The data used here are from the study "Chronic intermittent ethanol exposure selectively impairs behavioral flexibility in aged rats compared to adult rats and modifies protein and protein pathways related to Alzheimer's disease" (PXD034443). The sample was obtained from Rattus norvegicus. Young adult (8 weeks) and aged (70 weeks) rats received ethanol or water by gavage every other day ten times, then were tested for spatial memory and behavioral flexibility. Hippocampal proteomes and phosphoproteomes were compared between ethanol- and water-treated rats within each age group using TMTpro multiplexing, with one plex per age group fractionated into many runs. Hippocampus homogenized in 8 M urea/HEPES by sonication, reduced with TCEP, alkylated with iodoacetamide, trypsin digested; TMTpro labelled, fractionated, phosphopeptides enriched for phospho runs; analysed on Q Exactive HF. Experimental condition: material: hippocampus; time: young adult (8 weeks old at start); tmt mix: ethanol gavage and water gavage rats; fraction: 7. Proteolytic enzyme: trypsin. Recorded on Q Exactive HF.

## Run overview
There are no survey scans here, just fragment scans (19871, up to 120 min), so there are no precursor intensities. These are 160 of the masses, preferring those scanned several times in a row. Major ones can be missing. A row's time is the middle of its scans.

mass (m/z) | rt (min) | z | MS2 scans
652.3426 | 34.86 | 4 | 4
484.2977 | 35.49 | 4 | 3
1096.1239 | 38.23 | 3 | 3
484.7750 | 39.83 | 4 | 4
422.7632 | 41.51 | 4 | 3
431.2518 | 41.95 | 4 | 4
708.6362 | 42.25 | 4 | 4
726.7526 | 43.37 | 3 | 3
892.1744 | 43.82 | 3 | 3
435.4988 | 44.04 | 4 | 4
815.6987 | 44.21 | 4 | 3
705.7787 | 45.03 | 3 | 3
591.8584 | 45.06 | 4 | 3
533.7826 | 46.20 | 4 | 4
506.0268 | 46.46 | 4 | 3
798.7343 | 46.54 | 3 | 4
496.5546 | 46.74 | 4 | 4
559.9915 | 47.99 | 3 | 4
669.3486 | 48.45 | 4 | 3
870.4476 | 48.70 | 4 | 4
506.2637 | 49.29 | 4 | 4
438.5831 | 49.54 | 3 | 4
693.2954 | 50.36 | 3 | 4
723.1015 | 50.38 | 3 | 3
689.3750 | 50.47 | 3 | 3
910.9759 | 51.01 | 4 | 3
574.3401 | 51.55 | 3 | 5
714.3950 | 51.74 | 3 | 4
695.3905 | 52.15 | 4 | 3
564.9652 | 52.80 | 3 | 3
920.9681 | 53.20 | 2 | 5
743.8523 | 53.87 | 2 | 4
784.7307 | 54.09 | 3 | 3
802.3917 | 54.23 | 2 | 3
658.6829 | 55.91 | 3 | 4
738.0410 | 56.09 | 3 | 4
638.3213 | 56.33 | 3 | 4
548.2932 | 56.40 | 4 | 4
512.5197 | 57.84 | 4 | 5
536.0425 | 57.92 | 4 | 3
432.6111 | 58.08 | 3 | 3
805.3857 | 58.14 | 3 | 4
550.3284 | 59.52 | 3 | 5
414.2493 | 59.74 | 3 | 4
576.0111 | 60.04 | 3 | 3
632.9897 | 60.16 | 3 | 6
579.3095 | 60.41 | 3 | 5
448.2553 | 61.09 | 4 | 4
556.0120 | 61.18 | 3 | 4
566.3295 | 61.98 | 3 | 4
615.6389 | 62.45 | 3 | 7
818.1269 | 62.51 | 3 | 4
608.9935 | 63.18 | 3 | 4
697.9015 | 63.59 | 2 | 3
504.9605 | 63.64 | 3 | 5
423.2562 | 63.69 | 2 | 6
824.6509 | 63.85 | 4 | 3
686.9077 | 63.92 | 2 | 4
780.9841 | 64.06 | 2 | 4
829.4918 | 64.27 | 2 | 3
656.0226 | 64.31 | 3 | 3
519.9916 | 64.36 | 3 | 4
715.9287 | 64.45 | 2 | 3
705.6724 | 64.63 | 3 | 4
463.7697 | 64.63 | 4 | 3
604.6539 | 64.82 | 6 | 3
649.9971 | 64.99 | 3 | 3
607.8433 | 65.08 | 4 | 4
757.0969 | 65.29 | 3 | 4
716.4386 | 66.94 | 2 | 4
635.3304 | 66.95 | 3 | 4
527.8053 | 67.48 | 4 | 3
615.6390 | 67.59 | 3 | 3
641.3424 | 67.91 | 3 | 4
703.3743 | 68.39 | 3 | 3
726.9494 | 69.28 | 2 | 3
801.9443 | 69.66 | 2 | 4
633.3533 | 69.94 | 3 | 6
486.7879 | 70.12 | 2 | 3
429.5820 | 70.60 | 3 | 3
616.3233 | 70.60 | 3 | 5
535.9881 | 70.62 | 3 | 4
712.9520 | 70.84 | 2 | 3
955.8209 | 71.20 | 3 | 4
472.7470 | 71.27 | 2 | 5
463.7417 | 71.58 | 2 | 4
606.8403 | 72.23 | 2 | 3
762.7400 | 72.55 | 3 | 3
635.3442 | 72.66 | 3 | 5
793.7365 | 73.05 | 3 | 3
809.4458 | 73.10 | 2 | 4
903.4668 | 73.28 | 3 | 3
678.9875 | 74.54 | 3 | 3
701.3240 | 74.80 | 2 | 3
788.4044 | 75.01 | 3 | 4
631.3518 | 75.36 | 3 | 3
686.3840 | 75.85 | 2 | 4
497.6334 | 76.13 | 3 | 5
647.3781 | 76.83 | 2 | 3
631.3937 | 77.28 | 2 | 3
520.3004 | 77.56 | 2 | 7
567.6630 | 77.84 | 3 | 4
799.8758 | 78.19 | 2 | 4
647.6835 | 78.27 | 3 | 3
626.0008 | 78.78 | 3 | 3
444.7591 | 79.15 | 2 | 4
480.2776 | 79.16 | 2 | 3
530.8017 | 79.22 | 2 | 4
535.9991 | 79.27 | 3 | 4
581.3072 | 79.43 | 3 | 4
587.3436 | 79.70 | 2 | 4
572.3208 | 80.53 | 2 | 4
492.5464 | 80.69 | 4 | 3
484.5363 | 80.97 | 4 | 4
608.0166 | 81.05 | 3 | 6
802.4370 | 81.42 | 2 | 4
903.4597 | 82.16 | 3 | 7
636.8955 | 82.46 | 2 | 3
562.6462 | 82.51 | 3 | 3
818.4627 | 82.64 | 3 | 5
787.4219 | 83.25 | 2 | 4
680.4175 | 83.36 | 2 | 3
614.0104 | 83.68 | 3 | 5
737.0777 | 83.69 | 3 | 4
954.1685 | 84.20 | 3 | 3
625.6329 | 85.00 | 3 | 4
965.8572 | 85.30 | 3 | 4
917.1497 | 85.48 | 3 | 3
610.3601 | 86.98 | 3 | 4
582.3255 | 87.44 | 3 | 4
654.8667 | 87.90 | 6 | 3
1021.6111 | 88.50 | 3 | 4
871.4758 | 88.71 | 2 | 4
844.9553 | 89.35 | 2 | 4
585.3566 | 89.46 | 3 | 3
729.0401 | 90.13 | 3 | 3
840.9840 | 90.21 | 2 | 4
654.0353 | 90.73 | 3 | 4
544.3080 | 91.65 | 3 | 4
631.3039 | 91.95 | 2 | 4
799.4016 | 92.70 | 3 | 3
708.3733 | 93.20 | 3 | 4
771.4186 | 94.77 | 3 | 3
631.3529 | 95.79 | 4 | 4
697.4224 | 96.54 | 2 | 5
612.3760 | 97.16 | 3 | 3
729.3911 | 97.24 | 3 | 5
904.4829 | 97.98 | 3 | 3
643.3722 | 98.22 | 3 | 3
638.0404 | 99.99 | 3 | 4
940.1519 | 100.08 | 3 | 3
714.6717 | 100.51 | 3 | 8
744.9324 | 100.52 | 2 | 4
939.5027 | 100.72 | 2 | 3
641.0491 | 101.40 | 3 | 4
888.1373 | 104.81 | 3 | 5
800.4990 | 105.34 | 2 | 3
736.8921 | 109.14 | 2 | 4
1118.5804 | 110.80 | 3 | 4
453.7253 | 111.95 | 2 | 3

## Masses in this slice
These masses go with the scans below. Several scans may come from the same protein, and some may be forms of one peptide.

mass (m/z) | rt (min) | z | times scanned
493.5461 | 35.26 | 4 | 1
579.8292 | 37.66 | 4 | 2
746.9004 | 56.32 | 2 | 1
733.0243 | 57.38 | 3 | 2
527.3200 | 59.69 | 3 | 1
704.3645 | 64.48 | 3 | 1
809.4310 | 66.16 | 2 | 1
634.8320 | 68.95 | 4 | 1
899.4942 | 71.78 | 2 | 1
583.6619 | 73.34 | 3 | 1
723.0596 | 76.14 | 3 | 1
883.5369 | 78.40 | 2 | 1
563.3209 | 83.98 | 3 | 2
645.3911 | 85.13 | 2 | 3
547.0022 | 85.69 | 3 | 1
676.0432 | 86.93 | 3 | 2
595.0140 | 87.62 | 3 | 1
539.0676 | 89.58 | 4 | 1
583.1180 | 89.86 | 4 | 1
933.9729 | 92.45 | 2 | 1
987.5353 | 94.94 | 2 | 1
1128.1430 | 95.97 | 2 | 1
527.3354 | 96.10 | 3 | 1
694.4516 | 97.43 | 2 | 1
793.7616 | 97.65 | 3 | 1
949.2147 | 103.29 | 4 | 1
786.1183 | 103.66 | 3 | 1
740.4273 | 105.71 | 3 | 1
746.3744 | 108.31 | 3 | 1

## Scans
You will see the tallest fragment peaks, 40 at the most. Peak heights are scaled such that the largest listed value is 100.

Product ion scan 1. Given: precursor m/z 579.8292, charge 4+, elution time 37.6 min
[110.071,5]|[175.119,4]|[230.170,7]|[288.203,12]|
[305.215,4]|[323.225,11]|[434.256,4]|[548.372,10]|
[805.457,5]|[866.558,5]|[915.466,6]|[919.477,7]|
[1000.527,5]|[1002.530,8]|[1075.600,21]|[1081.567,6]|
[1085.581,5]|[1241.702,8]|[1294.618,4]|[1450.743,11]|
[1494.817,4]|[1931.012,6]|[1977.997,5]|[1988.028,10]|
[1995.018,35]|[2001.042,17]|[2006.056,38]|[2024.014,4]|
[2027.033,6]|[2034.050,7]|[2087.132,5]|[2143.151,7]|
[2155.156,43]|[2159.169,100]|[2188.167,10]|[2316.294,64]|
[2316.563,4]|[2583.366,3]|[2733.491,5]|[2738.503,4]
Best match: [TMTpro]-EK[TMTpro]PYN[Deamidated]GGRPC[Carbamidomethyl]PK[TMTpro]
Chance of being right: 80%
Assigned peaks: intact tag = 305.215, b1+ = 434.256, y2+ = 548.372, y4+ = 805.457, b2+ = 866.558, y7+ = 1075.600, b5+ = 1241.702, y10+ = 1450.743, b8-NH3+ = 1494.817, parent+ = 2316.294

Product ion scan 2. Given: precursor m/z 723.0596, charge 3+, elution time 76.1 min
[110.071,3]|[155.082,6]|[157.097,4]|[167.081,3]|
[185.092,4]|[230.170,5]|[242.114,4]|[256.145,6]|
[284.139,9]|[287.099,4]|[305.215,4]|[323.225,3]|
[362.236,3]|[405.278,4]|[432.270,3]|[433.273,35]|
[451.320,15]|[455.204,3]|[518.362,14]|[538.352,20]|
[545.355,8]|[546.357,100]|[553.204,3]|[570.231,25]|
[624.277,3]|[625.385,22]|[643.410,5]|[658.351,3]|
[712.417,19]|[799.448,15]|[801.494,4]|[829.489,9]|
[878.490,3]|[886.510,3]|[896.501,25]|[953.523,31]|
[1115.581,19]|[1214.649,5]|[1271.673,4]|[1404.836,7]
Best match: [TMTpro]-GAIPWGNDVGPSSSSK[TMTpro]
Chance of being right: 99%
Assigned peaks: GP internal = 155.082, VG internal = 157.097, PS-H2O internal = 167.081, PS internal = 185.092, GPS internal = 242.114, PW-CO internal = 256.145, PW internal = 284.139, GND internal = 287.099, intact tag = 305.215, b1+ = 362.236, a2+ = 405.278, b2+ = 433.273, y1+ = 451.320, PWGN internal = 455.204, a3+ = 518.362, y2+ = 538.352, b3+ = 546.357, PWGND internal = 570.231, y3+ = 625.385, b4+ = 643.410, y4+ = 712.417, y5+ = 799.448, a5+ = 801.494, b5+ = 829.489, y6-H2O+ = 878.490, b6+ = 886.510, y6+ = 896.501, y7+ = 953.523, b8+ = 1115.581, b9+ = 1214.649, b10+ = 1271.673

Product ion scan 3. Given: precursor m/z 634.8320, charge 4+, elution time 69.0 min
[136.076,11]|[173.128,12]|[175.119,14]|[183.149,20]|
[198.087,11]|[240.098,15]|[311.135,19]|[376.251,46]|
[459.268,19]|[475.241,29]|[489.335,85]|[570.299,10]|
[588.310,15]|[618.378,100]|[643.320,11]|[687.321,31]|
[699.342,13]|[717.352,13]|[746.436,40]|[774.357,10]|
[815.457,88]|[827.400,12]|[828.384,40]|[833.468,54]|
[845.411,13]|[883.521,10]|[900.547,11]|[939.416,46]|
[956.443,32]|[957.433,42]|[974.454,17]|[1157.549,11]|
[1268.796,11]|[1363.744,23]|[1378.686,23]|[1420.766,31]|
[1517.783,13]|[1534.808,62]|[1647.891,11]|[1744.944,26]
Best match: QAQYLGMPINGPFK[TMTpro]PDHYR
Chance of being right: 90%
Assigned peaks: imm Y = 136.076, y1+ = 175.119, b3-NH3+ = 311.135, y3+ = 475.241, b6-H2O+ = 643.320, y5+ = 687.321, b7-H2O+ = 774.357, y8+ = 1363.744, y9+ = 1420.766, y10-NH3+ = 1517.783, y10+ = 1534.808, y11+ = 1647.891, y12+ = 1744.944

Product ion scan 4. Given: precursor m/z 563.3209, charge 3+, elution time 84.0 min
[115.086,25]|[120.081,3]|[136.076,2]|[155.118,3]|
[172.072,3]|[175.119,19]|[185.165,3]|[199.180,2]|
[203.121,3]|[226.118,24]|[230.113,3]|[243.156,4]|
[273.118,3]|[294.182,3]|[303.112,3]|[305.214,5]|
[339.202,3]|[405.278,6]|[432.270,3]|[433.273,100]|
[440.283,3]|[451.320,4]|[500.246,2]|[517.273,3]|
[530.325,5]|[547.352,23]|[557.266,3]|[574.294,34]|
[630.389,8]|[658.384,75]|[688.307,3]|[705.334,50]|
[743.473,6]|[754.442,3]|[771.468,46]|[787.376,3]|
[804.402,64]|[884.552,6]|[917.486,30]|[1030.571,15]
Best match: [TMTpro]-QPQLIVMGNLDR
Chance of being right: 99%
Assigned peaks: GN internal = 172.072, y1+ = 175.119, PQ internal = 226.118, y2-NH3+ = 273.118, MGN internal = 303.112, intact tag = 305.214, PQL internal = 339.202, a1+ = 405.278, b1+ = 433.273, y4-NH3+ = 500.246, y4+ = 517.273, b2+ = 530.325, y5-NH3+ = 557.266, y5+ = 574.294, a3+ = 630.389, b3+ = 658.384, y6-NH3+ = 688.307, y6+ = 705.334, a4+ = 743.473, b4-NH3+ = 754.442, b4+ = 771.468, y7-NH3+ = 787.376, y7+ = 804.402, b5+ = 884.552, y8+ = 917.486, y9+ = 1030.571

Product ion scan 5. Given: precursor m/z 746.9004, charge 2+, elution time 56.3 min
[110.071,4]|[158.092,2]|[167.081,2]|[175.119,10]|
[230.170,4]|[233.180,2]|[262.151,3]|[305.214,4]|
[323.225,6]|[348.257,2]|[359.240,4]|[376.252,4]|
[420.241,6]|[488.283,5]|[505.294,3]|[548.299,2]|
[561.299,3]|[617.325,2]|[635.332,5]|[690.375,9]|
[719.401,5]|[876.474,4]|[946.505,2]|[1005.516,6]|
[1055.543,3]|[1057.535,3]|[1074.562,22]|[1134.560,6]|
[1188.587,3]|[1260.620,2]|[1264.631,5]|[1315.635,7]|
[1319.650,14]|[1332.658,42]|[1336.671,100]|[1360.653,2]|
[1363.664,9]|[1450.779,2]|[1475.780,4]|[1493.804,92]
Best match: [TMTpro]-DQSLQEELAR
Chance of being right: 90%
Assigned peaks: y1-NH3+ = 158.092, y1+ = 175.119, intact tag = 305.214, y3+ = 359.240, b1+ = 420.241, y4+ = 488.283, b2+ = 548.299, y5+ = 617.325, b3+ = 635.332, b5+ = 876.474, b6+ = 1005.516, y9-H2O+ = 1055.543, b7+ = 1134.560

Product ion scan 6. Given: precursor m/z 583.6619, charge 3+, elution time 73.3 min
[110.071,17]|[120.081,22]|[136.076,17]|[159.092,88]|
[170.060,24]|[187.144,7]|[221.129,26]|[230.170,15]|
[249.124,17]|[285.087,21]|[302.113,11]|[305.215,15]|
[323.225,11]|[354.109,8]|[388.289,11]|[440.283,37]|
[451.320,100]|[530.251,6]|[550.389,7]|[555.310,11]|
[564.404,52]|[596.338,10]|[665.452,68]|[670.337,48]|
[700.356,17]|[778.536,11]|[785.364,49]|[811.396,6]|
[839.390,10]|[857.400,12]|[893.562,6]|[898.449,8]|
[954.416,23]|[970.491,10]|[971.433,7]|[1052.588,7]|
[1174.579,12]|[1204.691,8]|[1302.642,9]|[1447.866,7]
Best match: [TMTpro]-WDSYDLTIK[TMTpro]
Chance of being right: 99%
Assigned peaks: imm Y = 136.076, imm W = 159.092, intact tag = 305.215, y1+ = 451.320, y2+ = 564.404, y3+ = 665.452, y4+ = 778.536, y5+ = 893.562

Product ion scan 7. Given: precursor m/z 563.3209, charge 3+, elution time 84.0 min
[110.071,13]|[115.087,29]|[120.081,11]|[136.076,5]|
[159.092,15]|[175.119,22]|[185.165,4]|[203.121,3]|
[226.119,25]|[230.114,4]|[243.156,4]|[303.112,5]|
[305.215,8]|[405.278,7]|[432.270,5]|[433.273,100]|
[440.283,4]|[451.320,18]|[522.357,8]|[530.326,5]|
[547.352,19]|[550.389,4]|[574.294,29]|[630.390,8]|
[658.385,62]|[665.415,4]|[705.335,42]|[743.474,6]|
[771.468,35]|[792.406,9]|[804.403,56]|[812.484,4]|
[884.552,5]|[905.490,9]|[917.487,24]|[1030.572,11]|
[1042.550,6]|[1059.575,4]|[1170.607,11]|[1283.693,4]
The same precursor as scan 4 and at about the same time. The peaks in common include scan 4's b4+, b5+, y1+, y5+, y6+, y7+, y8+ and y9+.
Best match: [TMTpro]-QPQLIVMGNLDR
Chance of being right: 99%
Assigned peaks: y1+ = 175.119, PQ internal = 226.119, MGN internal = 303.112, intact tag = 305.215, a1+ = 405.278, b1+ = 433.273, b2+ = 530.326, y5+ = 574.294, a3+ = 630.390, b3+ = 658.385, y6+ = 705.335, a4+ = 743.474, b4+ = 771.468, y7+ = 804.403, b5+ = 884.552, y8+ = 917.487, y9+ = 1030.572

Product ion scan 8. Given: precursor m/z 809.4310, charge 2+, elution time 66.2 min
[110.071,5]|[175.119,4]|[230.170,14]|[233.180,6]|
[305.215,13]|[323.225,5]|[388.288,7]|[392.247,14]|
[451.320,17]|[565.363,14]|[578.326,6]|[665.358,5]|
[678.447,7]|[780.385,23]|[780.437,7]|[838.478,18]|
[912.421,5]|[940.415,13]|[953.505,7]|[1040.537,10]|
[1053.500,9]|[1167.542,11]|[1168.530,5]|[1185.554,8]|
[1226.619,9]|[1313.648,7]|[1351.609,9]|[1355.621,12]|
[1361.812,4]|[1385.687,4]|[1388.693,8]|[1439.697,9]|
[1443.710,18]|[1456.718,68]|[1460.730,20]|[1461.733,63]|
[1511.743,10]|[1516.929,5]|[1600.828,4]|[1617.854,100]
Best match: [TMTpro]-SWSDC[Carbamidomethyl]LNK[TMTpro]
Chance of being right: 99%
Assigned peaks: intact tag = 305.215, b1+ = 392.247, y1+ = 451.320, y2+ = 565.363, b2+ = 578.326, b3+ = 665.358, y3+ = 678.447, b4+ = 780.385, y4+ = 838.478, a5+ = 912.421, b5+ = 940.415, y5+ = 953.505, y6+ = 1040.537, b6+ = 1053.500, b7+ = 1167.542, y7+ = 1226.619, parent+ = 1617.854

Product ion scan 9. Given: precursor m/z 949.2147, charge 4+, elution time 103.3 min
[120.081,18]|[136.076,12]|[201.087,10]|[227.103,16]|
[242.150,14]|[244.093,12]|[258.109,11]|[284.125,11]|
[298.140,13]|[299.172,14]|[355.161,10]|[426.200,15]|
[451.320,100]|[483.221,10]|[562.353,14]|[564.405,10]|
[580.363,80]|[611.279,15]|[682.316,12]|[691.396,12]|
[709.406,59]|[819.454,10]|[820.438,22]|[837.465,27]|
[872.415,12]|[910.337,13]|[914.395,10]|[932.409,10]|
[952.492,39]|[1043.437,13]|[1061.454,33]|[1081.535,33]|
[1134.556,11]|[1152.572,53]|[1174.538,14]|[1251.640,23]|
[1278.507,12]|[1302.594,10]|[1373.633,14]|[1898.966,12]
Best match: DAGPNGVASYELQAGPEAQELFGLQVAEDQEEK[TMTpro]
Chance of being right: 99%
Assigned peaks: imm F = 120.081, imm Y = 136.076, EA internal = 201.087, PE internal = 227.103, LQ internal = 242.150, b3+ = 244.093, QE internal = 258.109, GPE internal = 284.125, PEA internal = 298.140, GLQ internal = 299.172, AGPE internal = 355.161, PEAQ internal = 426.200, y1+ = 451.320, y2-H2O+ = 562.353, y2+ = 580.363, b7+ = 611.279, b8+ = 682.316, y3-H2O+ = 691.396, y3+ = 709.406, y4-H2O+ = 819.454, y4-NH3+ = 820.438, y4+ = 837.465, b10-H2O+ = 914.395, b10+ = 932.409, y5+ = 952.492, b11-H2O+ = 1043.437, b11+ = 1061.454, y6+ = 1081.535, y7-H2O+ = 1134.556, y7+ = 1152.572, b12+ = 1174.538, y8+ = 1251.640, b13+ = 1302.594, b14+ = 1373.633

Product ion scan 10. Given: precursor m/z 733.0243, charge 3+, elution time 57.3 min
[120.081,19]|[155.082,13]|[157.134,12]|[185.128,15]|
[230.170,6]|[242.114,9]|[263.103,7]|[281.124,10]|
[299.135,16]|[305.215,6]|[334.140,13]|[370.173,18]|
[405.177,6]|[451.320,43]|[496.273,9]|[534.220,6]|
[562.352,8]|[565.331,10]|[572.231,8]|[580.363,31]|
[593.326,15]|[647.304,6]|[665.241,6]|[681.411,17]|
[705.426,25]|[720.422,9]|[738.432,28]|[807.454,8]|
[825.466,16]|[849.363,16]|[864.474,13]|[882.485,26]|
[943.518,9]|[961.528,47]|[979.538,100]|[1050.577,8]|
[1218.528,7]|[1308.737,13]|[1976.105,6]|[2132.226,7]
Best match: IAFDAESDPSNAPGSGTEK[TMTpro]
Chance of being right: 99%
Assigned peaks: imm F = 120.081, PG internal = 155.082, a2+ = 157.134, b2+ = 185.128, PGS internal = 242.114, FD internal = 263.103, PSN-H2O internal = 281.124, PSN internal = 299.135, intact tag = 305.215, AFD internal = 334.140, PSNA internal = 370.173, AFDA internal = 405.177, y1+ = 451.320, y2-H2O+ = 562.352, y2+ = 580.363, b6+ = 647.304, y3+ = 681.411, y4-H2O+ = 720.422, y4+ = 738.432, y5-H2O+ = 807.454, y5+ = 825.466, b8+ = 849.363, y6-H2O+ = 864.474, y6+ = 882.485, y7-H2O+ = 961.528, y7+ = 979.538, y8+ = 1050.577, b12+ = 1218.528

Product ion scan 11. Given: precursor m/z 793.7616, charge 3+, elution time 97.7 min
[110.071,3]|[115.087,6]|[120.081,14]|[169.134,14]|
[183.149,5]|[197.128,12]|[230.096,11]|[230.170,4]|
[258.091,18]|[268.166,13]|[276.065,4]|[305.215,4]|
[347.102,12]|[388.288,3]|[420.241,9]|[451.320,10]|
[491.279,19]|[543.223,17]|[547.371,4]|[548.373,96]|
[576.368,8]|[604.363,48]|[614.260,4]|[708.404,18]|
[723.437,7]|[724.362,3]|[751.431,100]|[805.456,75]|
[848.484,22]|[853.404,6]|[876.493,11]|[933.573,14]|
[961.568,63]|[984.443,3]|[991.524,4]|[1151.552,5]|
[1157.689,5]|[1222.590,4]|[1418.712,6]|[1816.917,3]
Best match: [TMTpro]-DAIFPIPVAC[Carbamidomethyl]DAPC[Carbamidomethyl]PK[TMTpro]
Chance of being right: 99%
Assigned peaks: imm F = 120.081, PV-CO internal = 169.134, PV internal = 197.128, PC[Carbamidomethyl]-CO internal = 230.096, PC[Carbamidomethyl] internal = 258.091, PVA internal = 268.166, C[Carbamidomethyl]D internal = 276.065, intact tag = 305.215, AC[Carbamidomethyl]D internal = 347.102, b1+ = 420.241, y1+ = 451.320, b2+ = 491.279, PVAC[Carbamidomethyl]D internal = 543.223, y2+ = 548.373, a3+ = 576.368, b3+ = 604.363, PVAC[Carbamidomethyl]DA internal = 614.260, y3+ = 708.404, a4+ = 723.437, b4+ = 751.431, y4+ = 805.456, b5+ = 848.484, y5+ = 876.493, a6+ = 933.573, b6+ = 961.568, y6+ = 991.524, y7+ = 1151.552, b8+ = 1157.689, y8+ = 1222.590, y10+ = 1418.712

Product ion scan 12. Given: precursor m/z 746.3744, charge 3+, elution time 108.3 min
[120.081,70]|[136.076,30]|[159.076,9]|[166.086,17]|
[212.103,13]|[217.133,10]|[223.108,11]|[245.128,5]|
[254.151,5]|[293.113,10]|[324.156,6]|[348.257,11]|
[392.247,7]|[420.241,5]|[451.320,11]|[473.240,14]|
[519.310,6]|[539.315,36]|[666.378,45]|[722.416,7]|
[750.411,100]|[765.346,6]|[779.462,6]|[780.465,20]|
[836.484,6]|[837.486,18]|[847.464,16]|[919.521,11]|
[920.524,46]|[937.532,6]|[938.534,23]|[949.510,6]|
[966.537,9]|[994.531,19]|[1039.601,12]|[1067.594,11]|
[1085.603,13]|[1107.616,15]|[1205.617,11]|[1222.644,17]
Best match: [TMTpro]-SFPNPFLDYEVAASATGF
Chance of being right: 99%
Assigned peaks: imm F = 120.081, imm Y = 136.076, AS internal = 159.076, y1+ = 166.086, PN internal = 212.103, FP-CO internal = 217.133, y2+ = 223.108, FP internal = 245.128, YE internal = 293.113, y3+ = 324.156, b1+ = 392.247, PFLD internal = 473.240, b2+ = 539.315, a4+ = 722.416, b4+ = 750.411, PFLDYE internal = 765.346, b5+ = 847.464, a6+ = 966.537, b6+ = 994.531, b7+ = 1107.616, b8-NH3+ = 1205.617, b8+ = 1222.644

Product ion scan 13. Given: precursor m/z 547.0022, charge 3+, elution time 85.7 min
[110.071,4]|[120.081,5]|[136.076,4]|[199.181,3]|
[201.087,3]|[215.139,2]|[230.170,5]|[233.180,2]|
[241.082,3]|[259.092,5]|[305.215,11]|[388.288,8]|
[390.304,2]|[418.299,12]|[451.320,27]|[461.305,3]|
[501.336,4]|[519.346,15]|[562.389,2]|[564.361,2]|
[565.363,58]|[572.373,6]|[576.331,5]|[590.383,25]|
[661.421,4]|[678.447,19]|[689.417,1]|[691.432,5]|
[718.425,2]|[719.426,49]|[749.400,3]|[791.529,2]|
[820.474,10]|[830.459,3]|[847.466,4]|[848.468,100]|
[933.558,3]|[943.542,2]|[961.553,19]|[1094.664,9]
Best match: [TMTpro]-LTAEELLNK[TMTpro]
Chance of being right: 99%
Assigned peaks: AE internal = 201.087, EE-H2O internal = 241.082, EE internal = 259.092, intact tag = 305.215, a1+ = 390.304, b1+ = 418.299, y1+ = 451.320, b2-H2O+ = 501.336, b2+ = 519.346, a3+ = 562.389, y2+ = 565.363, b3-H2O+ = 572.373, b3+ = 590.383, y3-NH3+ = 661.421, y3+ = 678.447, a4+ = 691.432, b4+ = 719.426, y4+ = 791.529, a5+ = 820.474, b5-H2O+ = 830.459, b5+ = 848.468, a6+ = 933.558, b6-H2O+ = 943.542, b6+ = 961.553

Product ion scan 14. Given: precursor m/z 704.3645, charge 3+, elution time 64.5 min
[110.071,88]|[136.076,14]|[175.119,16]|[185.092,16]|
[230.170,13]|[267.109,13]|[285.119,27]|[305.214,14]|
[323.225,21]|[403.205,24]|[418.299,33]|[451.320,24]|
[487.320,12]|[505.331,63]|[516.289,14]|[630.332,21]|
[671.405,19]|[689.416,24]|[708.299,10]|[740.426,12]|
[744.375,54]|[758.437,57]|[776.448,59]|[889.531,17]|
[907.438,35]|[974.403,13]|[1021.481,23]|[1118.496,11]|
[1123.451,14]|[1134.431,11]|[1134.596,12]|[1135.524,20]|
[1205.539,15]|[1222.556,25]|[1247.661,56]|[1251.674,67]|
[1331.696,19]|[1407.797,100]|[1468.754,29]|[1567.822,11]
Best match: [TMTpro]-ISPSSLSNNYNNINNR
Chance of being right: 99%
Assigned peaks: imm Y = 136.076, y1+ = 175.119, SP internal = 185.092, intact tag = 305.214, y3+ = 403.205, b1+ = 418.299, b2-H2O+ = 487.320, b2+ = 505.331, y4+ = 516.289, y5+ = 630.332, b4-H2O+ = 671.405, b4+ = 689.416, y6+ = 744.375, b5-H2O+ = 758.437, b5+ = 776.448, b6+ = 889.531, y7+ = 907.438, y8+ = 1021.481, y9-NH3+ = 1118.496, y9+ = 1135.524, y10-NH3+ = 1205.539, y10+ = 1222.556

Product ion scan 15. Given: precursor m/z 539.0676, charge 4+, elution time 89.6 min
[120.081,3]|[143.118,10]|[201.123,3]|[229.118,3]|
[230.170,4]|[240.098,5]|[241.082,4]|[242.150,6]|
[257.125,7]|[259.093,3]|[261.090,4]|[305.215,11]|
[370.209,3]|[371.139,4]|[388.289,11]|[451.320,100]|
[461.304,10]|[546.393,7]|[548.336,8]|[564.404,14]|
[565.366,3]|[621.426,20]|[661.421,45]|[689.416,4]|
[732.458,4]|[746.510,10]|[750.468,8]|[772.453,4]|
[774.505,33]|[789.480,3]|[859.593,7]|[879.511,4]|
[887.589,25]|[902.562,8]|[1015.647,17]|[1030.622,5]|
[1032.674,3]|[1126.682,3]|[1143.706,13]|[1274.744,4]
Best match: IK[TMTpro]DLLQQMEEGLK[TMTpro]
Chance of being right: 99%
Assigned peaks: DL-CO internal = 201.123, DL internal = 229.118, EE-H2O internal = 241.082, LQ internal = 242.150, QQ internal = 257.125, EE internal = 259.093, ME internal = 261.090, intact tag = 305.215, LQQ internal = 370.209, y1+ = 451.320, b2+ = 546.393, K[TMTpro]D internal = 548.336, y2+ = 564.404, y3+ = 621.426, b3+ = 661.421, y4-H2O+ = 732.458, a4+ = 746.510, y4+ = 750.468, b4+ = 774.505, a5+ = 859.593, y5+ = 879.511, b5+ = 887.589, b6+ = 1015.647, b7-NH3+ = 1126.682, b7+ = 1143.706, b8+ = 1274.744

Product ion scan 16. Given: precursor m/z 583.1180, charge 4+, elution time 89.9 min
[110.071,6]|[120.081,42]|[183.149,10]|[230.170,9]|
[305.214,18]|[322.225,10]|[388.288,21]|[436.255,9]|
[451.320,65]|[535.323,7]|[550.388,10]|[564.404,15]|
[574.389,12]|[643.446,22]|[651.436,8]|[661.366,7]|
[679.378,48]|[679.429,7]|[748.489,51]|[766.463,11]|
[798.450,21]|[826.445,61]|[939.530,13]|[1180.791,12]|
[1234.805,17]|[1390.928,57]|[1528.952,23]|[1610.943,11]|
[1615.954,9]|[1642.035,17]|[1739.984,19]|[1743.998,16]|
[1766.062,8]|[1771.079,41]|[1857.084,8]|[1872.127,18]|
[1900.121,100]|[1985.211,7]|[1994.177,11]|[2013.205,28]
Best match: [TMTpro]-MVSGFIPLK[TMTpro]PTVK[TMTpro]
Chance of being right: 99%
Assigned peaks: imm F = 120.081, intact tag = 305.214, b1+ = 436.255, y1+ = 451.320, b2+ = 535.323, y2+ = 550.388, PLK[TMTpro] internal = 643.446, y3+ = 651.436, b4-H2O+ = 661.366, b4+ = 679.378, y4+ = 748.489, a5+ = 798.450, b5+ = 826.445, b6+ = 939.530, y5+ = 1180.791, y7+ = 1390.928

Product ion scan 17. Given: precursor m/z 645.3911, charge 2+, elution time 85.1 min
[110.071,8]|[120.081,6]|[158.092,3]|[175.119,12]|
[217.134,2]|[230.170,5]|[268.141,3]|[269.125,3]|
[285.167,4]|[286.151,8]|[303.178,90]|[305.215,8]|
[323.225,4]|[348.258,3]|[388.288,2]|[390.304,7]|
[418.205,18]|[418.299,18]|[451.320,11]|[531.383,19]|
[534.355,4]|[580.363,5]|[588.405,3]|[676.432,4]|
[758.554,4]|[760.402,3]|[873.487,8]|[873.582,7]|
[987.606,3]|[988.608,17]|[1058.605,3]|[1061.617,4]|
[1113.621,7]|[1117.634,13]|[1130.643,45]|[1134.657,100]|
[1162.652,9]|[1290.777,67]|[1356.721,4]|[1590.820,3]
Best match: [TMTpro]-LLILDDQR
Chance of being right: 99%
Assigned peaks: y1-NH3+ = 158.092, y1+ = 175.119, y2-H2O+ = 285.167, y2-NH3+ = 286.151, y2+ = 303.178, intact tag = 305.215, a1+ = 390.304, y3+ = 418.205, b1+ = 418.299, b2+ = 531.383, b6+ = 987.606

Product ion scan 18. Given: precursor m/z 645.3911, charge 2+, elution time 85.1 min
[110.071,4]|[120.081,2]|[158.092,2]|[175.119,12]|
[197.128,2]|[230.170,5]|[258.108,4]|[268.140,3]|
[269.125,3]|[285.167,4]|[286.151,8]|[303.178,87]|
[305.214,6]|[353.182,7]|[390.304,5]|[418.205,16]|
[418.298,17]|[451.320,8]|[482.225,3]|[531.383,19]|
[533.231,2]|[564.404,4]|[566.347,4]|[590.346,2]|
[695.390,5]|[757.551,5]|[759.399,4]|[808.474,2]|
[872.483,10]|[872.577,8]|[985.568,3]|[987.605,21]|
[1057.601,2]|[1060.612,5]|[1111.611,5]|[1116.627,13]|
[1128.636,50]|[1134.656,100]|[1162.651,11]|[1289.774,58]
The same precursor as scan 17 and at about the same time. The peaks in common include that scan's b1+, b2+, b6+, y1+, y2+ and y3+.
Best match: [TMTpro]-LLILDDQR
Chance of being right: 99%
Assigned peaks: y1-NH3+ = 158.092, y1+ = 175.119, y2-H2O+ = 285.167, y2-NH3+ = 286.151, y2+ = 303.178, intact tag = 305.214, a1+ = 390.304, y3+ = 418.205, b1+ = 418.298, b2+ = 531.383, y4+ = 533.231, b4+ = 757.551, y6+ = 759.399, y7+ = 872.483, b5+ = 872.577, b6+ = 987.605, parent+ = 1289.774

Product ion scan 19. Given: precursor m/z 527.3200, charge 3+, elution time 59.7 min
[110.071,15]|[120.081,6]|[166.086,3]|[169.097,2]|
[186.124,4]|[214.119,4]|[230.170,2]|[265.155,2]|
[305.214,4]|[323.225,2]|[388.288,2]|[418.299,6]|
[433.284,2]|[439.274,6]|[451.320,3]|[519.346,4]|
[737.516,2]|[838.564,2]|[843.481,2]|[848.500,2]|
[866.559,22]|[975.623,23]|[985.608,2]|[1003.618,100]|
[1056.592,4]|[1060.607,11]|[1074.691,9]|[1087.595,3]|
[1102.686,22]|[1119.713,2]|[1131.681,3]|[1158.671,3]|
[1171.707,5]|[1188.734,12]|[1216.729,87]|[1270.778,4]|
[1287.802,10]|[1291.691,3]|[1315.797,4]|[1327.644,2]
Best match: [TMTpro]-K[TMTpro]EHVNVVF
Chance of being right: 99%
Assigned peaks: imm H = 110.071, imm F = 120.081, y1+ = 166.086, VN-CO internal = 186.124, VN internal = 214.119, y2+ = 265.155, intact tag = 305.214, b1+ = 737.516, a2+ = 838.564, b2+ = 866.559, a3+ = 975.623, b3-H2O+ = 985.608, b3+ = 1003.618, a4+ = 1074.691, b4+ = 1102.686, a5+ = 1188.734, b5+ = 1216.729, a6+ = 1287.802, b6+ = 1315.797

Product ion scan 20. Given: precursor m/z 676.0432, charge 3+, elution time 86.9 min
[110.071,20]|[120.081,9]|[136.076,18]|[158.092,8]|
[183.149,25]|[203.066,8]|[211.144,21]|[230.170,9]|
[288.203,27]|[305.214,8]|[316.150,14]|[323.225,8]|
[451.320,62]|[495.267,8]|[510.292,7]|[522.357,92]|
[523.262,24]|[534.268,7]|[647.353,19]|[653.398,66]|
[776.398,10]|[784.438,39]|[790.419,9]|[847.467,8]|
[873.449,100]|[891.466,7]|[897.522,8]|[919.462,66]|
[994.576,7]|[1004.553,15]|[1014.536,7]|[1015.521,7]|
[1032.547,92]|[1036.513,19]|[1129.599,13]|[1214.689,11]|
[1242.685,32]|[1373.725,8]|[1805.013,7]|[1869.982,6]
Best match: NATVHPGLELPLMMAK[TMTpro]
Chance of being right: 99%
Assigned peaks: imm H = 110.071, a2+ = 158.092, LP-CO internal = 183.149, LP internal = 211.144, intact tag = 305.214, y1+ = 451.320, a5+ = 495.267, PGLEL internal = 510.292, y2+ = 522.357, b5+ = 523.262, y3+ = 653.398, y4+ = 784.438, b8+ = 790.419, a9+ = 891.466, y5+ = 897.522, b9+ = 919.462, y6+ = 994.576, a10+ = 1004.553, b10-H2O+ = 1014.536, b10-NH3+ = 1015.521, b10+ = 1032.547, b11+ = 1129.599, a12+ = 1214.689, b12+ = 1242.685, b13+ = 1373.725

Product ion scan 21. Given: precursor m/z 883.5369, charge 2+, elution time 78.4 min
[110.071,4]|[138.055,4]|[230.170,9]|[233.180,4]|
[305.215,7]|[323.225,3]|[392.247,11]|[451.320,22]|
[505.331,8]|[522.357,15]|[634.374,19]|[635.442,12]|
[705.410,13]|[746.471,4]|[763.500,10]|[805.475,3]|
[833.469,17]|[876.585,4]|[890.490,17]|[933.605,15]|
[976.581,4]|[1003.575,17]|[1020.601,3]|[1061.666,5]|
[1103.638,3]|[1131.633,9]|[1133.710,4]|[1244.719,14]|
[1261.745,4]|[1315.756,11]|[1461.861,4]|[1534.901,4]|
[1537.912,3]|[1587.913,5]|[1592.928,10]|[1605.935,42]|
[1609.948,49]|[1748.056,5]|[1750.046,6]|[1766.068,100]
Best match: [TMTpro]-SLEAQGLQLAK[TMTpro]
Chance of being right: 99%
Assigned peaks: intact tag = 305.215, b1+ = 392.247, y1+ = 451.320, b2+ = 505.331, y2+ = 522.357, b3+ = 634.374, y3+ = 635.442, b4+ = 705.410, y4-NH3+ = 746.471, y4+ = 763.500, a5+ = 805.475, b5+ = 833.469, y5+ = 876.585, b6+ = 890.490, y6+ = 933.605, b7+ = 1003.575, y7+ = 1061.666, a8+ = 1103.638, b8+ = 1131.633, b9+ = 1244.719, y9+ = 1261.745, b10+ = 1315.756, parent+ = 1766.068

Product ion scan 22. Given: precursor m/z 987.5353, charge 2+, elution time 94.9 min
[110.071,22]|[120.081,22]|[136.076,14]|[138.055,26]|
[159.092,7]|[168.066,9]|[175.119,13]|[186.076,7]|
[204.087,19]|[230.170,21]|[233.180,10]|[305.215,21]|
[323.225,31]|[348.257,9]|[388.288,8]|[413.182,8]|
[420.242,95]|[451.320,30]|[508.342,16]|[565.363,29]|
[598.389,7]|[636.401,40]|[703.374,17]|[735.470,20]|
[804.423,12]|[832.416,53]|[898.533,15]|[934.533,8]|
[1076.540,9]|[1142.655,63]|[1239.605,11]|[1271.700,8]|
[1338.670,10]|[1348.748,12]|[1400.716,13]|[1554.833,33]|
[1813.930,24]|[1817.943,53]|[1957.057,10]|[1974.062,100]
Best match: [TMTpro]-DPWEPFYVAGGK[TMTpro]
Chance of being right: 99%
Assigned peaks: imm F = 120.081, imm Y = 136.076, imm W = 159.092, intact tag = 305.215, PWE internal = 413.182, b1+ = 420.242, y1+ = 451.320, y2+ = 508.342, y3+ = 565.363, y4+ = 636.401, b3+ = 703.374, y5+ = 735.470, a4+ = 804.423, b4+ = 832.416, y6+ = 898.533, b6+ = 1076.540, y8+ = 1142.655, b7+ = 1239.605, y9+ = 1271.700, b8+ = 1338.670, y11+ = 1554.833, parent+ = 1974.062

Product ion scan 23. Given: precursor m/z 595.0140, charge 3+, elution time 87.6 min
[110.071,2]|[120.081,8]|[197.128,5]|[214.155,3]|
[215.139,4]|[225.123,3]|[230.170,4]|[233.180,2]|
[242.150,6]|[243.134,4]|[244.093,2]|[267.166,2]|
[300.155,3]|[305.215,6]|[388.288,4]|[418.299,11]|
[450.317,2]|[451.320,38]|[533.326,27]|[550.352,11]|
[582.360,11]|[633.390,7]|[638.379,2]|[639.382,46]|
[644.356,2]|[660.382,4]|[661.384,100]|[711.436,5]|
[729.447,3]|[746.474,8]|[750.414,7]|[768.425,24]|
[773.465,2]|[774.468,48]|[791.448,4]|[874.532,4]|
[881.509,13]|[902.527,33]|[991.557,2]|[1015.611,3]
Best match: [TMTpro]-LDQLQLEGMK[TMTpro]
Chance of being right: 99%
Assigned peaks: QL-CO internal = 214.155, LE-CO internal = 215.139, LE-H2O internal = 225.123, QL internal = 242.150, LE internal = 243.134, DQ internal = 244.093, LEG internal = 300.155, intact tag = 305.215, b1+ = 418.299, y1+ = 451.320, b2+ = 533.326, y2+ = 582.360, a3+ = 633.390, y3+ = 639.382, b3-NH3+ = 644.356, b3+ = 661.384, a4+ = 746.474, y4-H2O+ = 750.414, y4+ = 768.425, b4+ = 774.468, a5+ = 874.532, y5+ = 881.509, b5+ = 902.527, y6-H2O+ = 991.557, b6+ = 1015.611

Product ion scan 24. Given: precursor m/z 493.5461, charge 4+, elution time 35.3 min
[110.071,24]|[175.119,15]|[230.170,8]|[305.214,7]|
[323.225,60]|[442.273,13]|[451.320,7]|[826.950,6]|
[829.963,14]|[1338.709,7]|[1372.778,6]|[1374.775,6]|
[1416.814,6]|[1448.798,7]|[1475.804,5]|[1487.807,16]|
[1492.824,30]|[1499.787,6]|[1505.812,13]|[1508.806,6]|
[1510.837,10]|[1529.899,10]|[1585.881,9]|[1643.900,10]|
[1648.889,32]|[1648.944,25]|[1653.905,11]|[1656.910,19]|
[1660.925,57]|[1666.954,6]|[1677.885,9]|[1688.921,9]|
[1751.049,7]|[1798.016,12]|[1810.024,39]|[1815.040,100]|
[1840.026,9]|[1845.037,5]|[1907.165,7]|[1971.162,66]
Best match: [TMTpro]-HSSSSK[TMTpro]PPLAVPR
Chance of being right: 40%
Assigned peaks: imm H = 110.071, y1+ = 175.119, intact tag = 305.214, b1+ = 442.273, b8+ = 1416.814, b9+ = 1529.899, parent+ = 1971.162

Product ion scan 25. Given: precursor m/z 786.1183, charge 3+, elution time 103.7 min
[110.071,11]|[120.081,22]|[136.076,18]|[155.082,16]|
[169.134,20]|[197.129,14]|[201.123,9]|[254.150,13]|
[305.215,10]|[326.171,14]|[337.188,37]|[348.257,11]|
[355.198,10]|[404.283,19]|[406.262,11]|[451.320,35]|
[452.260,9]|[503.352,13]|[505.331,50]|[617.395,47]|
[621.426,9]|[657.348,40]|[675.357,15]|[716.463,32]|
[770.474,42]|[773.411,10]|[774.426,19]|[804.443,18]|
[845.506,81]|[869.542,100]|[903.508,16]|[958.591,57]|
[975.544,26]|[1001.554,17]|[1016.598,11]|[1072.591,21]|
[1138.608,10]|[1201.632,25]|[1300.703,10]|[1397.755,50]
Best match: [TMTpro]-VGDQSLAYIAQGLDGLK[TMTpro]
Chance of being right: 90%
Assigned peaks: imm Y = 136.076, intact tag = 305.215, b1+ = 404.283, y1+ = 451.320, y3+ = 621.426, b5-H2O+ = 773.411, b7+ = 975.544, y7-H2O+ = 1016.598, b8+ = 1138.608

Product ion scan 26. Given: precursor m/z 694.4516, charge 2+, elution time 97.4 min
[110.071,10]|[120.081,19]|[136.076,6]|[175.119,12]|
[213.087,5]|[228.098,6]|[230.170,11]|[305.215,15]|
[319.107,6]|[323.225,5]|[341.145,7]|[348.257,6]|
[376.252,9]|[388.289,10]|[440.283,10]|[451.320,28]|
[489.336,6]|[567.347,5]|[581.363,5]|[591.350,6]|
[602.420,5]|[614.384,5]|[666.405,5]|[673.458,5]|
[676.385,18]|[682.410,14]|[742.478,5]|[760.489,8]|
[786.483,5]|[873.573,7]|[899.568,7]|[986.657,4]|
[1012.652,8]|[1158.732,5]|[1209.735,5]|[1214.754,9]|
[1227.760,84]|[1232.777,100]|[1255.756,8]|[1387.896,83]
Best match: [TMTpro]-ALLASLIVQR
Chance of being right: 99%
Assigned peaks: y1+ = 175.119, intact tag = 305.215, a1+ = 348.257, b1+ = 376.252, b2+ = 489.336, b3+ = 602.420, b4+ = 673.458, b5-H2O+ = 742.478, b5+ = 760.489, y7+ = 786.483, b6+ = 873.573, y8+ = 899.568, b7+ = 986.657, y9+ = 1012.652, parent+ = 1387.896

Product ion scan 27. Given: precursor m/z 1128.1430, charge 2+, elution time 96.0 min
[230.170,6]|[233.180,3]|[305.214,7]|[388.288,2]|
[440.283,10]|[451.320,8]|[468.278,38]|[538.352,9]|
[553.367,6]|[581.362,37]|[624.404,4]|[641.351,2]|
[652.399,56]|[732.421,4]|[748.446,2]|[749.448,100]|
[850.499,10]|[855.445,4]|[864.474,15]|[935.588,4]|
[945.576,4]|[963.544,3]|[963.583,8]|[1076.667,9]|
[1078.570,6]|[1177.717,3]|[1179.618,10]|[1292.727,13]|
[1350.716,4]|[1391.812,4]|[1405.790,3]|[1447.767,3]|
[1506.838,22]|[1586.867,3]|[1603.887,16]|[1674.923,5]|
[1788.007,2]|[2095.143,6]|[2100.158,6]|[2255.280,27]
Best match: [TMTpro]-YIAPTILTDVDPNSK[TMTpro]
Chance of being right: 99%
Assigned peaks: intact tag = 305.214, a1+ = 440.283, y1+ = 451.320, b1+ = 468.278, y2+ = 538.352, a2+ = 553.367, b2+ = 581.362, a3+ = 624.404, PTILTD internal = 641.351, b3+ = 652.399, y4-NH3+ = 732.421, b4+ = 749.448, b5+ = 850.499, y5+ = 864.474, a6+ = 935.588, b6-H2O+ = 945.576, y6+ = 963.544, b6+ = 963.583, b7+ = 1076.667, y7+ = 1078.570, b8+ = 1177.717, y8+ = 1179.618, b10+ = 1391.812, y10+ = 1405.790, b11+ = 1506.838, y12-NH3+ = 1586.867, b12+ = 1603.887, y13+ = 1674.923, y14+ = 1788.007, parent+ = 2255.280

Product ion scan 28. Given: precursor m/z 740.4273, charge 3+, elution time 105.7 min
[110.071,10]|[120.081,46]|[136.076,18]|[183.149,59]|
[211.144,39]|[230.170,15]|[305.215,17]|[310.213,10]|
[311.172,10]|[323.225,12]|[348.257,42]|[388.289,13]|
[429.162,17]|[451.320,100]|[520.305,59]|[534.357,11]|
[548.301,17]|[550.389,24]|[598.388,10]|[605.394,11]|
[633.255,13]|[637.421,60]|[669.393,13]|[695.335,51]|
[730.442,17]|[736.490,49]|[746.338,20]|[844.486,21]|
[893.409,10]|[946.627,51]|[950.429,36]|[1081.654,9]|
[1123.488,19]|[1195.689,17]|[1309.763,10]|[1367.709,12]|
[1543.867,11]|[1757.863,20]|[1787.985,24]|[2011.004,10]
Best match: VM[Oxidation]QEEIFGPILPIVSVK[TMTpro]
Chance of being right: 99%
Assigned peaks: imm F = 120.081, PI-CO internal = 183.149, PI internal = 211.144, intact tag = 305.215, y3-H2O++ = 310.213, b3-CH4SO+ = 311.172, y1+ = 451.320, y2+ = 550.389, b5+ = 633.255, y3+ = 637.421, y4+ = 736.490, b6+ = 746.338, b7+ = 893.409, y6+ = 946.627, b8+ = 950.429

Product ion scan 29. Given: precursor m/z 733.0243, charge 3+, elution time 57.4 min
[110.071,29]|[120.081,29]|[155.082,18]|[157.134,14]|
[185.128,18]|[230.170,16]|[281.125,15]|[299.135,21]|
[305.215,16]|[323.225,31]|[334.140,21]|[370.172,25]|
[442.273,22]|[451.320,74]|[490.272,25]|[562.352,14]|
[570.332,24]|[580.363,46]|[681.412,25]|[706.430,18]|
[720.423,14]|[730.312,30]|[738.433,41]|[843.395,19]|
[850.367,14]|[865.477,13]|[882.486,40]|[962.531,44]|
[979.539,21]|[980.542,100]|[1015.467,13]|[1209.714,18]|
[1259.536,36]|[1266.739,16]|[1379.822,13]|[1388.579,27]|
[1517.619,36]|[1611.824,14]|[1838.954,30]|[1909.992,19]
The same precursor as scan 10 and at about the same time. Recurring here: that scan's b2+, y1+, y2+, y3+, y4+, y6+ and y7+.
Best match: IAFDAESDPSNAPGSGTEK[TMTpro]
Chance of being right: 90%
Assigned peaks: imm F = 120.081, a2+ = 157.134, b2+ = 185.128, PSN-H2O internal = 281.125, PSN internal = 299.135, intact tag = 305.215, AFD internal = 334.140, PSNA internal = 370.172, y1+ = 451.320, y7++ = 490.272, y2-H2O+ = 562.352, y2+ = 580.363, y3+ = 681.412, y4-H2O+ = 720.423, y4+ = 738.433, y6+ = 882.486, y7+ = 979.539

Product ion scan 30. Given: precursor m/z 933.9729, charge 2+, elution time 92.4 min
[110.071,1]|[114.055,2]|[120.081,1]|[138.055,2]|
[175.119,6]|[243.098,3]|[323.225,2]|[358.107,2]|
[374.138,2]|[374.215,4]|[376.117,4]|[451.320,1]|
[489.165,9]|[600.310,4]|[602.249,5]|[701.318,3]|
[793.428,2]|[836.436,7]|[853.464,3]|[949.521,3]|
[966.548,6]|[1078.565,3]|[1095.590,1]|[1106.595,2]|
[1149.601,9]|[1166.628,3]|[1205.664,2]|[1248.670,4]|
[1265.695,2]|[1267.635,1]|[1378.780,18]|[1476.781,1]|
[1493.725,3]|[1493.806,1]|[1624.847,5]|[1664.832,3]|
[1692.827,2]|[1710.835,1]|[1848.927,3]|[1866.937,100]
Best match: [Acetyl]-AEMDLVAELPRPEGAAR
Chance of being right: 99%
Assigned peaks: b1+ = 114.055, y1+ = 175.119, b2+ = 243.098, EMD-H2O internal = 358.107, b3+ = 374.138, y4+ = 374.215, EMD internal = 376.117, b4+ = 489.165, y6+ = 600.310, b5+ = 602.249, b6+ = 701.318, y8-NH3+ = 836.436, y8+ = 853.464, y9-NH3+ = 949.521, y9+ = 966.548, y10-NH3+ = 1078.565, y10+ = 1095.590, y11-NH3+ = 1149.601, y11+ = 1166.628, y12-NH3+ = 1248.670, y12+ = 1265.695, b11+ = 1267.635, y13+ = 1378.780, y14-NH3+ = 1476.781, b13+ = 1493.725, y14+ = 1493.806, y15+ = 1624.847, a16+ = 1664.832, b16+ = 1692.827, parent+ = 1866.937

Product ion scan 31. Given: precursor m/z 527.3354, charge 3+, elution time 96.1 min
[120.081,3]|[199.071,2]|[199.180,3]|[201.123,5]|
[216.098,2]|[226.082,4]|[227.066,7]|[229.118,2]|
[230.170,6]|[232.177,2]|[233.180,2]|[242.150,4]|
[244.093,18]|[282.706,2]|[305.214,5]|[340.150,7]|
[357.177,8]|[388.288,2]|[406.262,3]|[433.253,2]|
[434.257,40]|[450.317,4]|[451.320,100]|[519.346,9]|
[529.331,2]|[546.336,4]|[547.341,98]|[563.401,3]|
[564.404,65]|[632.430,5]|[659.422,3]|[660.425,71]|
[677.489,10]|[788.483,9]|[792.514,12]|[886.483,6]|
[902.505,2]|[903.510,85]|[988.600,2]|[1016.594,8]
Best match: [TMTpro]-EILQDLIK[TMTpro]
Chance of being right: 99%
Assigned peaks: DL-CO internal = 201.123, QD-CO internal = 216.098, DL internal = 229.118, LQ internal = 242.150, QD internal = 244.093, y2++ = 282.706, intact tag = 305.214, LQD internal = 357.177, a1+ = 406.262, b1+ = 434.257, y1+ = 451.320, a2+ = 519.346, b2-H2O+ = 529.331, b2+ = 547.341, y2+ = 564.404, a3+ = 632.430, b3+ = 660.425, y3+ = 677.489, b4+ = 788.483, y4+ = 792.514, b5-NH3+ = 886.483, b5+ = 903.510, a6+ = 988.600, b6+ = 1016.594

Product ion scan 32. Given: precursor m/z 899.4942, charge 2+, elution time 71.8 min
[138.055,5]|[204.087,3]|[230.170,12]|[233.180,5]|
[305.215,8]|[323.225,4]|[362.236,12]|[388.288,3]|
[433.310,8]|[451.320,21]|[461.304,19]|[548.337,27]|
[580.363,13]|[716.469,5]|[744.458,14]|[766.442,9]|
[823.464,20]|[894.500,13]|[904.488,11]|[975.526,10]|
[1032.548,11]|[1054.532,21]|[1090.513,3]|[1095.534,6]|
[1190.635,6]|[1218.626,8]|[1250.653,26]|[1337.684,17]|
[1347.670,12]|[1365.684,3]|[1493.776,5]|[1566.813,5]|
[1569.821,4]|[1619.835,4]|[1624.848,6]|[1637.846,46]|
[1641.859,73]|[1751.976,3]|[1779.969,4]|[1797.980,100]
Best match: [TMTpro]-GVSPVC[Carbamidomethyl]AGWEK[TMTpro]
Chance of being right: 99%
Assigned peaks: intact tag = 305.215, b1+ = 362.236, a2+ = 433.310, y1+ = 451.320, b2+ = 461.304, b3+ = 548.337, y2+ = 580.363, b5+ = 744.458, y3+ = 766.442, y4+ = 823.464, y5+ = 894.500, b6+ = 904.488, b7+ = 975.526, b8+ = 1032.548, y6+ = 1054.532, a9+ = 1190.635, b9+ = 1218.626, y8+ = 1250.653, y9+ = 1337.684, b10+ = 1347.670, parent+ = 1797.980

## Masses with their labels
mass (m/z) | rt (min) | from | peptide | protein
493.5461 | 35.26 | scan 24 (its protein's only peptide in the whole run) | [TMTpro]-HSSSSK[TMTpro]PPLAVPR (only a guess) | Atxn7, if the peptide is right (rests on one peptide)
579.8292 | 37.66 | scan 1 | [TMTpro]-EK[TMTpro]PYN[Deamidated]GGRPC[Carbamidomethyl]PK[TMTpro] (uncertain) | Thsd7a, if the peptide is right
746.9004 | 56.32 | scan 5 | [TMTpro]-DQSLQEELAR | Actn2
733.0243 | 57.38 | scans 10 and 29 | IAFDAESDPSNAPGSGTEK[TMTpro] | Elmo2
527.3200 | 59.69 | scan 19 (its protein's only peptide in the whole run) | [TMTpro]-K[TMTpro]EHVNVVF | Gspt2 (rests on one peptide)
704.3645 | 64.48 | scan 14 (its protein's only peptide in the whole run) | [TMTpro]-ISPSSLSNNYNNINNR | Usp15 (rests on one peptide)
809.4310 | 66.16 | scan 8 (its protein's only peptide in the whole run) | [TMTpro]-SWSDC[Carbamidomethyl]LNK[TMTpro] | Supt16h (rests on one peptide)
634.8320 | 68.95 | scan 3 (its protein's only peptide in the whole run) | QAQYLGMPINGPFK[TMTpro]PDHYR | Ahcy (rests on one peptide)
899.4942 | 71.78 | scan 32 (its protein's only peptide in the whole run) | [TMTpro]-GVSPVC[Carbamidomethyl]AGWEK[TMTpro] | Cmc4 (rests on one peptide)
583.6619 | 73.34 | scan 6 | [TMTpro]-WDSYDLTIK[TMTpro] | Pcdh1
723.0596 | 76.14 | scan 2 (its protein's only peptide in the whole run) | [TMTpro]-GAIPWGNDVGPSSSSK[TMTpro] | Asap1 (rests on one peptide)
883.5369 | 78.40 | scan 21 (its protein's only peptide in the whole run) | [TMTpro]-SLEAQGLQLAK[TMTpro] | Plekhd1 (rests on one peptide)
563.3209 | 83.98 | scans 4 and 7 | [TMTpro]-QPQLIVMGNLDR | Pcdh1
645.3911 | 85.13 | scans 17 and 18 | [TMTpro]-LLILDDQR | Gba1
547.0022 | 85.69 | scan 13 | [TMTpro]-LTAEELLNK[TMTpro] | Aak1
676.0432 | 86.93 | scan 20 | NATVHPGLELPLMMAK[TMTpro] | Prpsap1
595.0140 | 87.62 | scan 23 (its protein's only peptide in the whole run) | [TMTpro]-LDQLQLEGMK[TMTpro] | Pnpla8 (rests on one peptide)
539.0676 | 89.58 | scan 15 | IK[TMTpro]DLLQQMEEGLK[TMTpro] | Lancl2
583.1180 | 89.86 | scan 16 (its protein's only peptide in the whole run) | [TMTpro]-MVSGFIPLK[TMTpro]PTVK[TMTpro] | A2m (rests on one peptide)
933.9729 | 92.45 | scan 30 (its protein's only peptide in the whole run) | [Acetyl]-AEMDLVAELPRPEGAAR | Ppcs (rests on one peptide)
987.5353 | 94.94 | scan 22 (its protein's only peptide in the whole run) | [TMTpro]-DPWEPFYVAGGK[TMTpro] | B4gat1 (rests on one peptide)
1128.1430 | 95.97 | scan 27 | [TMTpro]-YIAPTILTDVDPNSK[TMTpro] | Aldh3a2
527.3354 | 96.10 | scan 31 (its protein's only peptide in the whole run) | [TMTpro]-EILQDLIK[TMTpro] | Ecpas (rests on one peptide)
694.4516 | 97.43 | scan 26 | [TMTpro]-ALLASLIVQR | a variant or close relative of Aldh3a2
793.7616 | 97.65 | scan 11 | [TMTpro]-DAIFPIPVAC[Carbamidomethyl]DAPC[Carbamidomethyl]PK[TMTpro] | Thsd7a
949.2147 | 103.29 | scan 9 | DAGPNGVASYELQAGPEAQELFGLQVAEDQEEK[TMTpro] | Pcdh1
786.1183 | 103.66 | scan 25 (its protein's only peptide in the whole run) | [TMTpro]-VGDQSLAYIAQGLDGLK[TMTpro] | Fbxl14 (rests on one peptide)
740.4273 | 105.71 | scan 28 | VM[Oxidation]QEEIFGPILPIVSVK[TMTpro] | Aldh3a2
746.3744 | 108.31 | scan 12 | [TMTpro]-SFPNPFLDYEVAASATGF | Lancl2

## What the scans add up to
- Scans 4, 6, 7 and 9: 3 peptides of Protocadherin 1 (Pcdh1, A0A8I5XVV3). These scans cover residues 189-233 and 236-244 of its 1231 residues.
- Scans 12 and 15: 2 peptides of LanC-like protein 2 (Lancl2, F7EU69). These scans cover residues 22-39 and 101-113 of its 470 residues.
- Scans 26, 27 and 28: 3 peptides of Aldehyde dehydrogenase family 3 member A2 (Aldh3a2, P30839) or of its close relatives.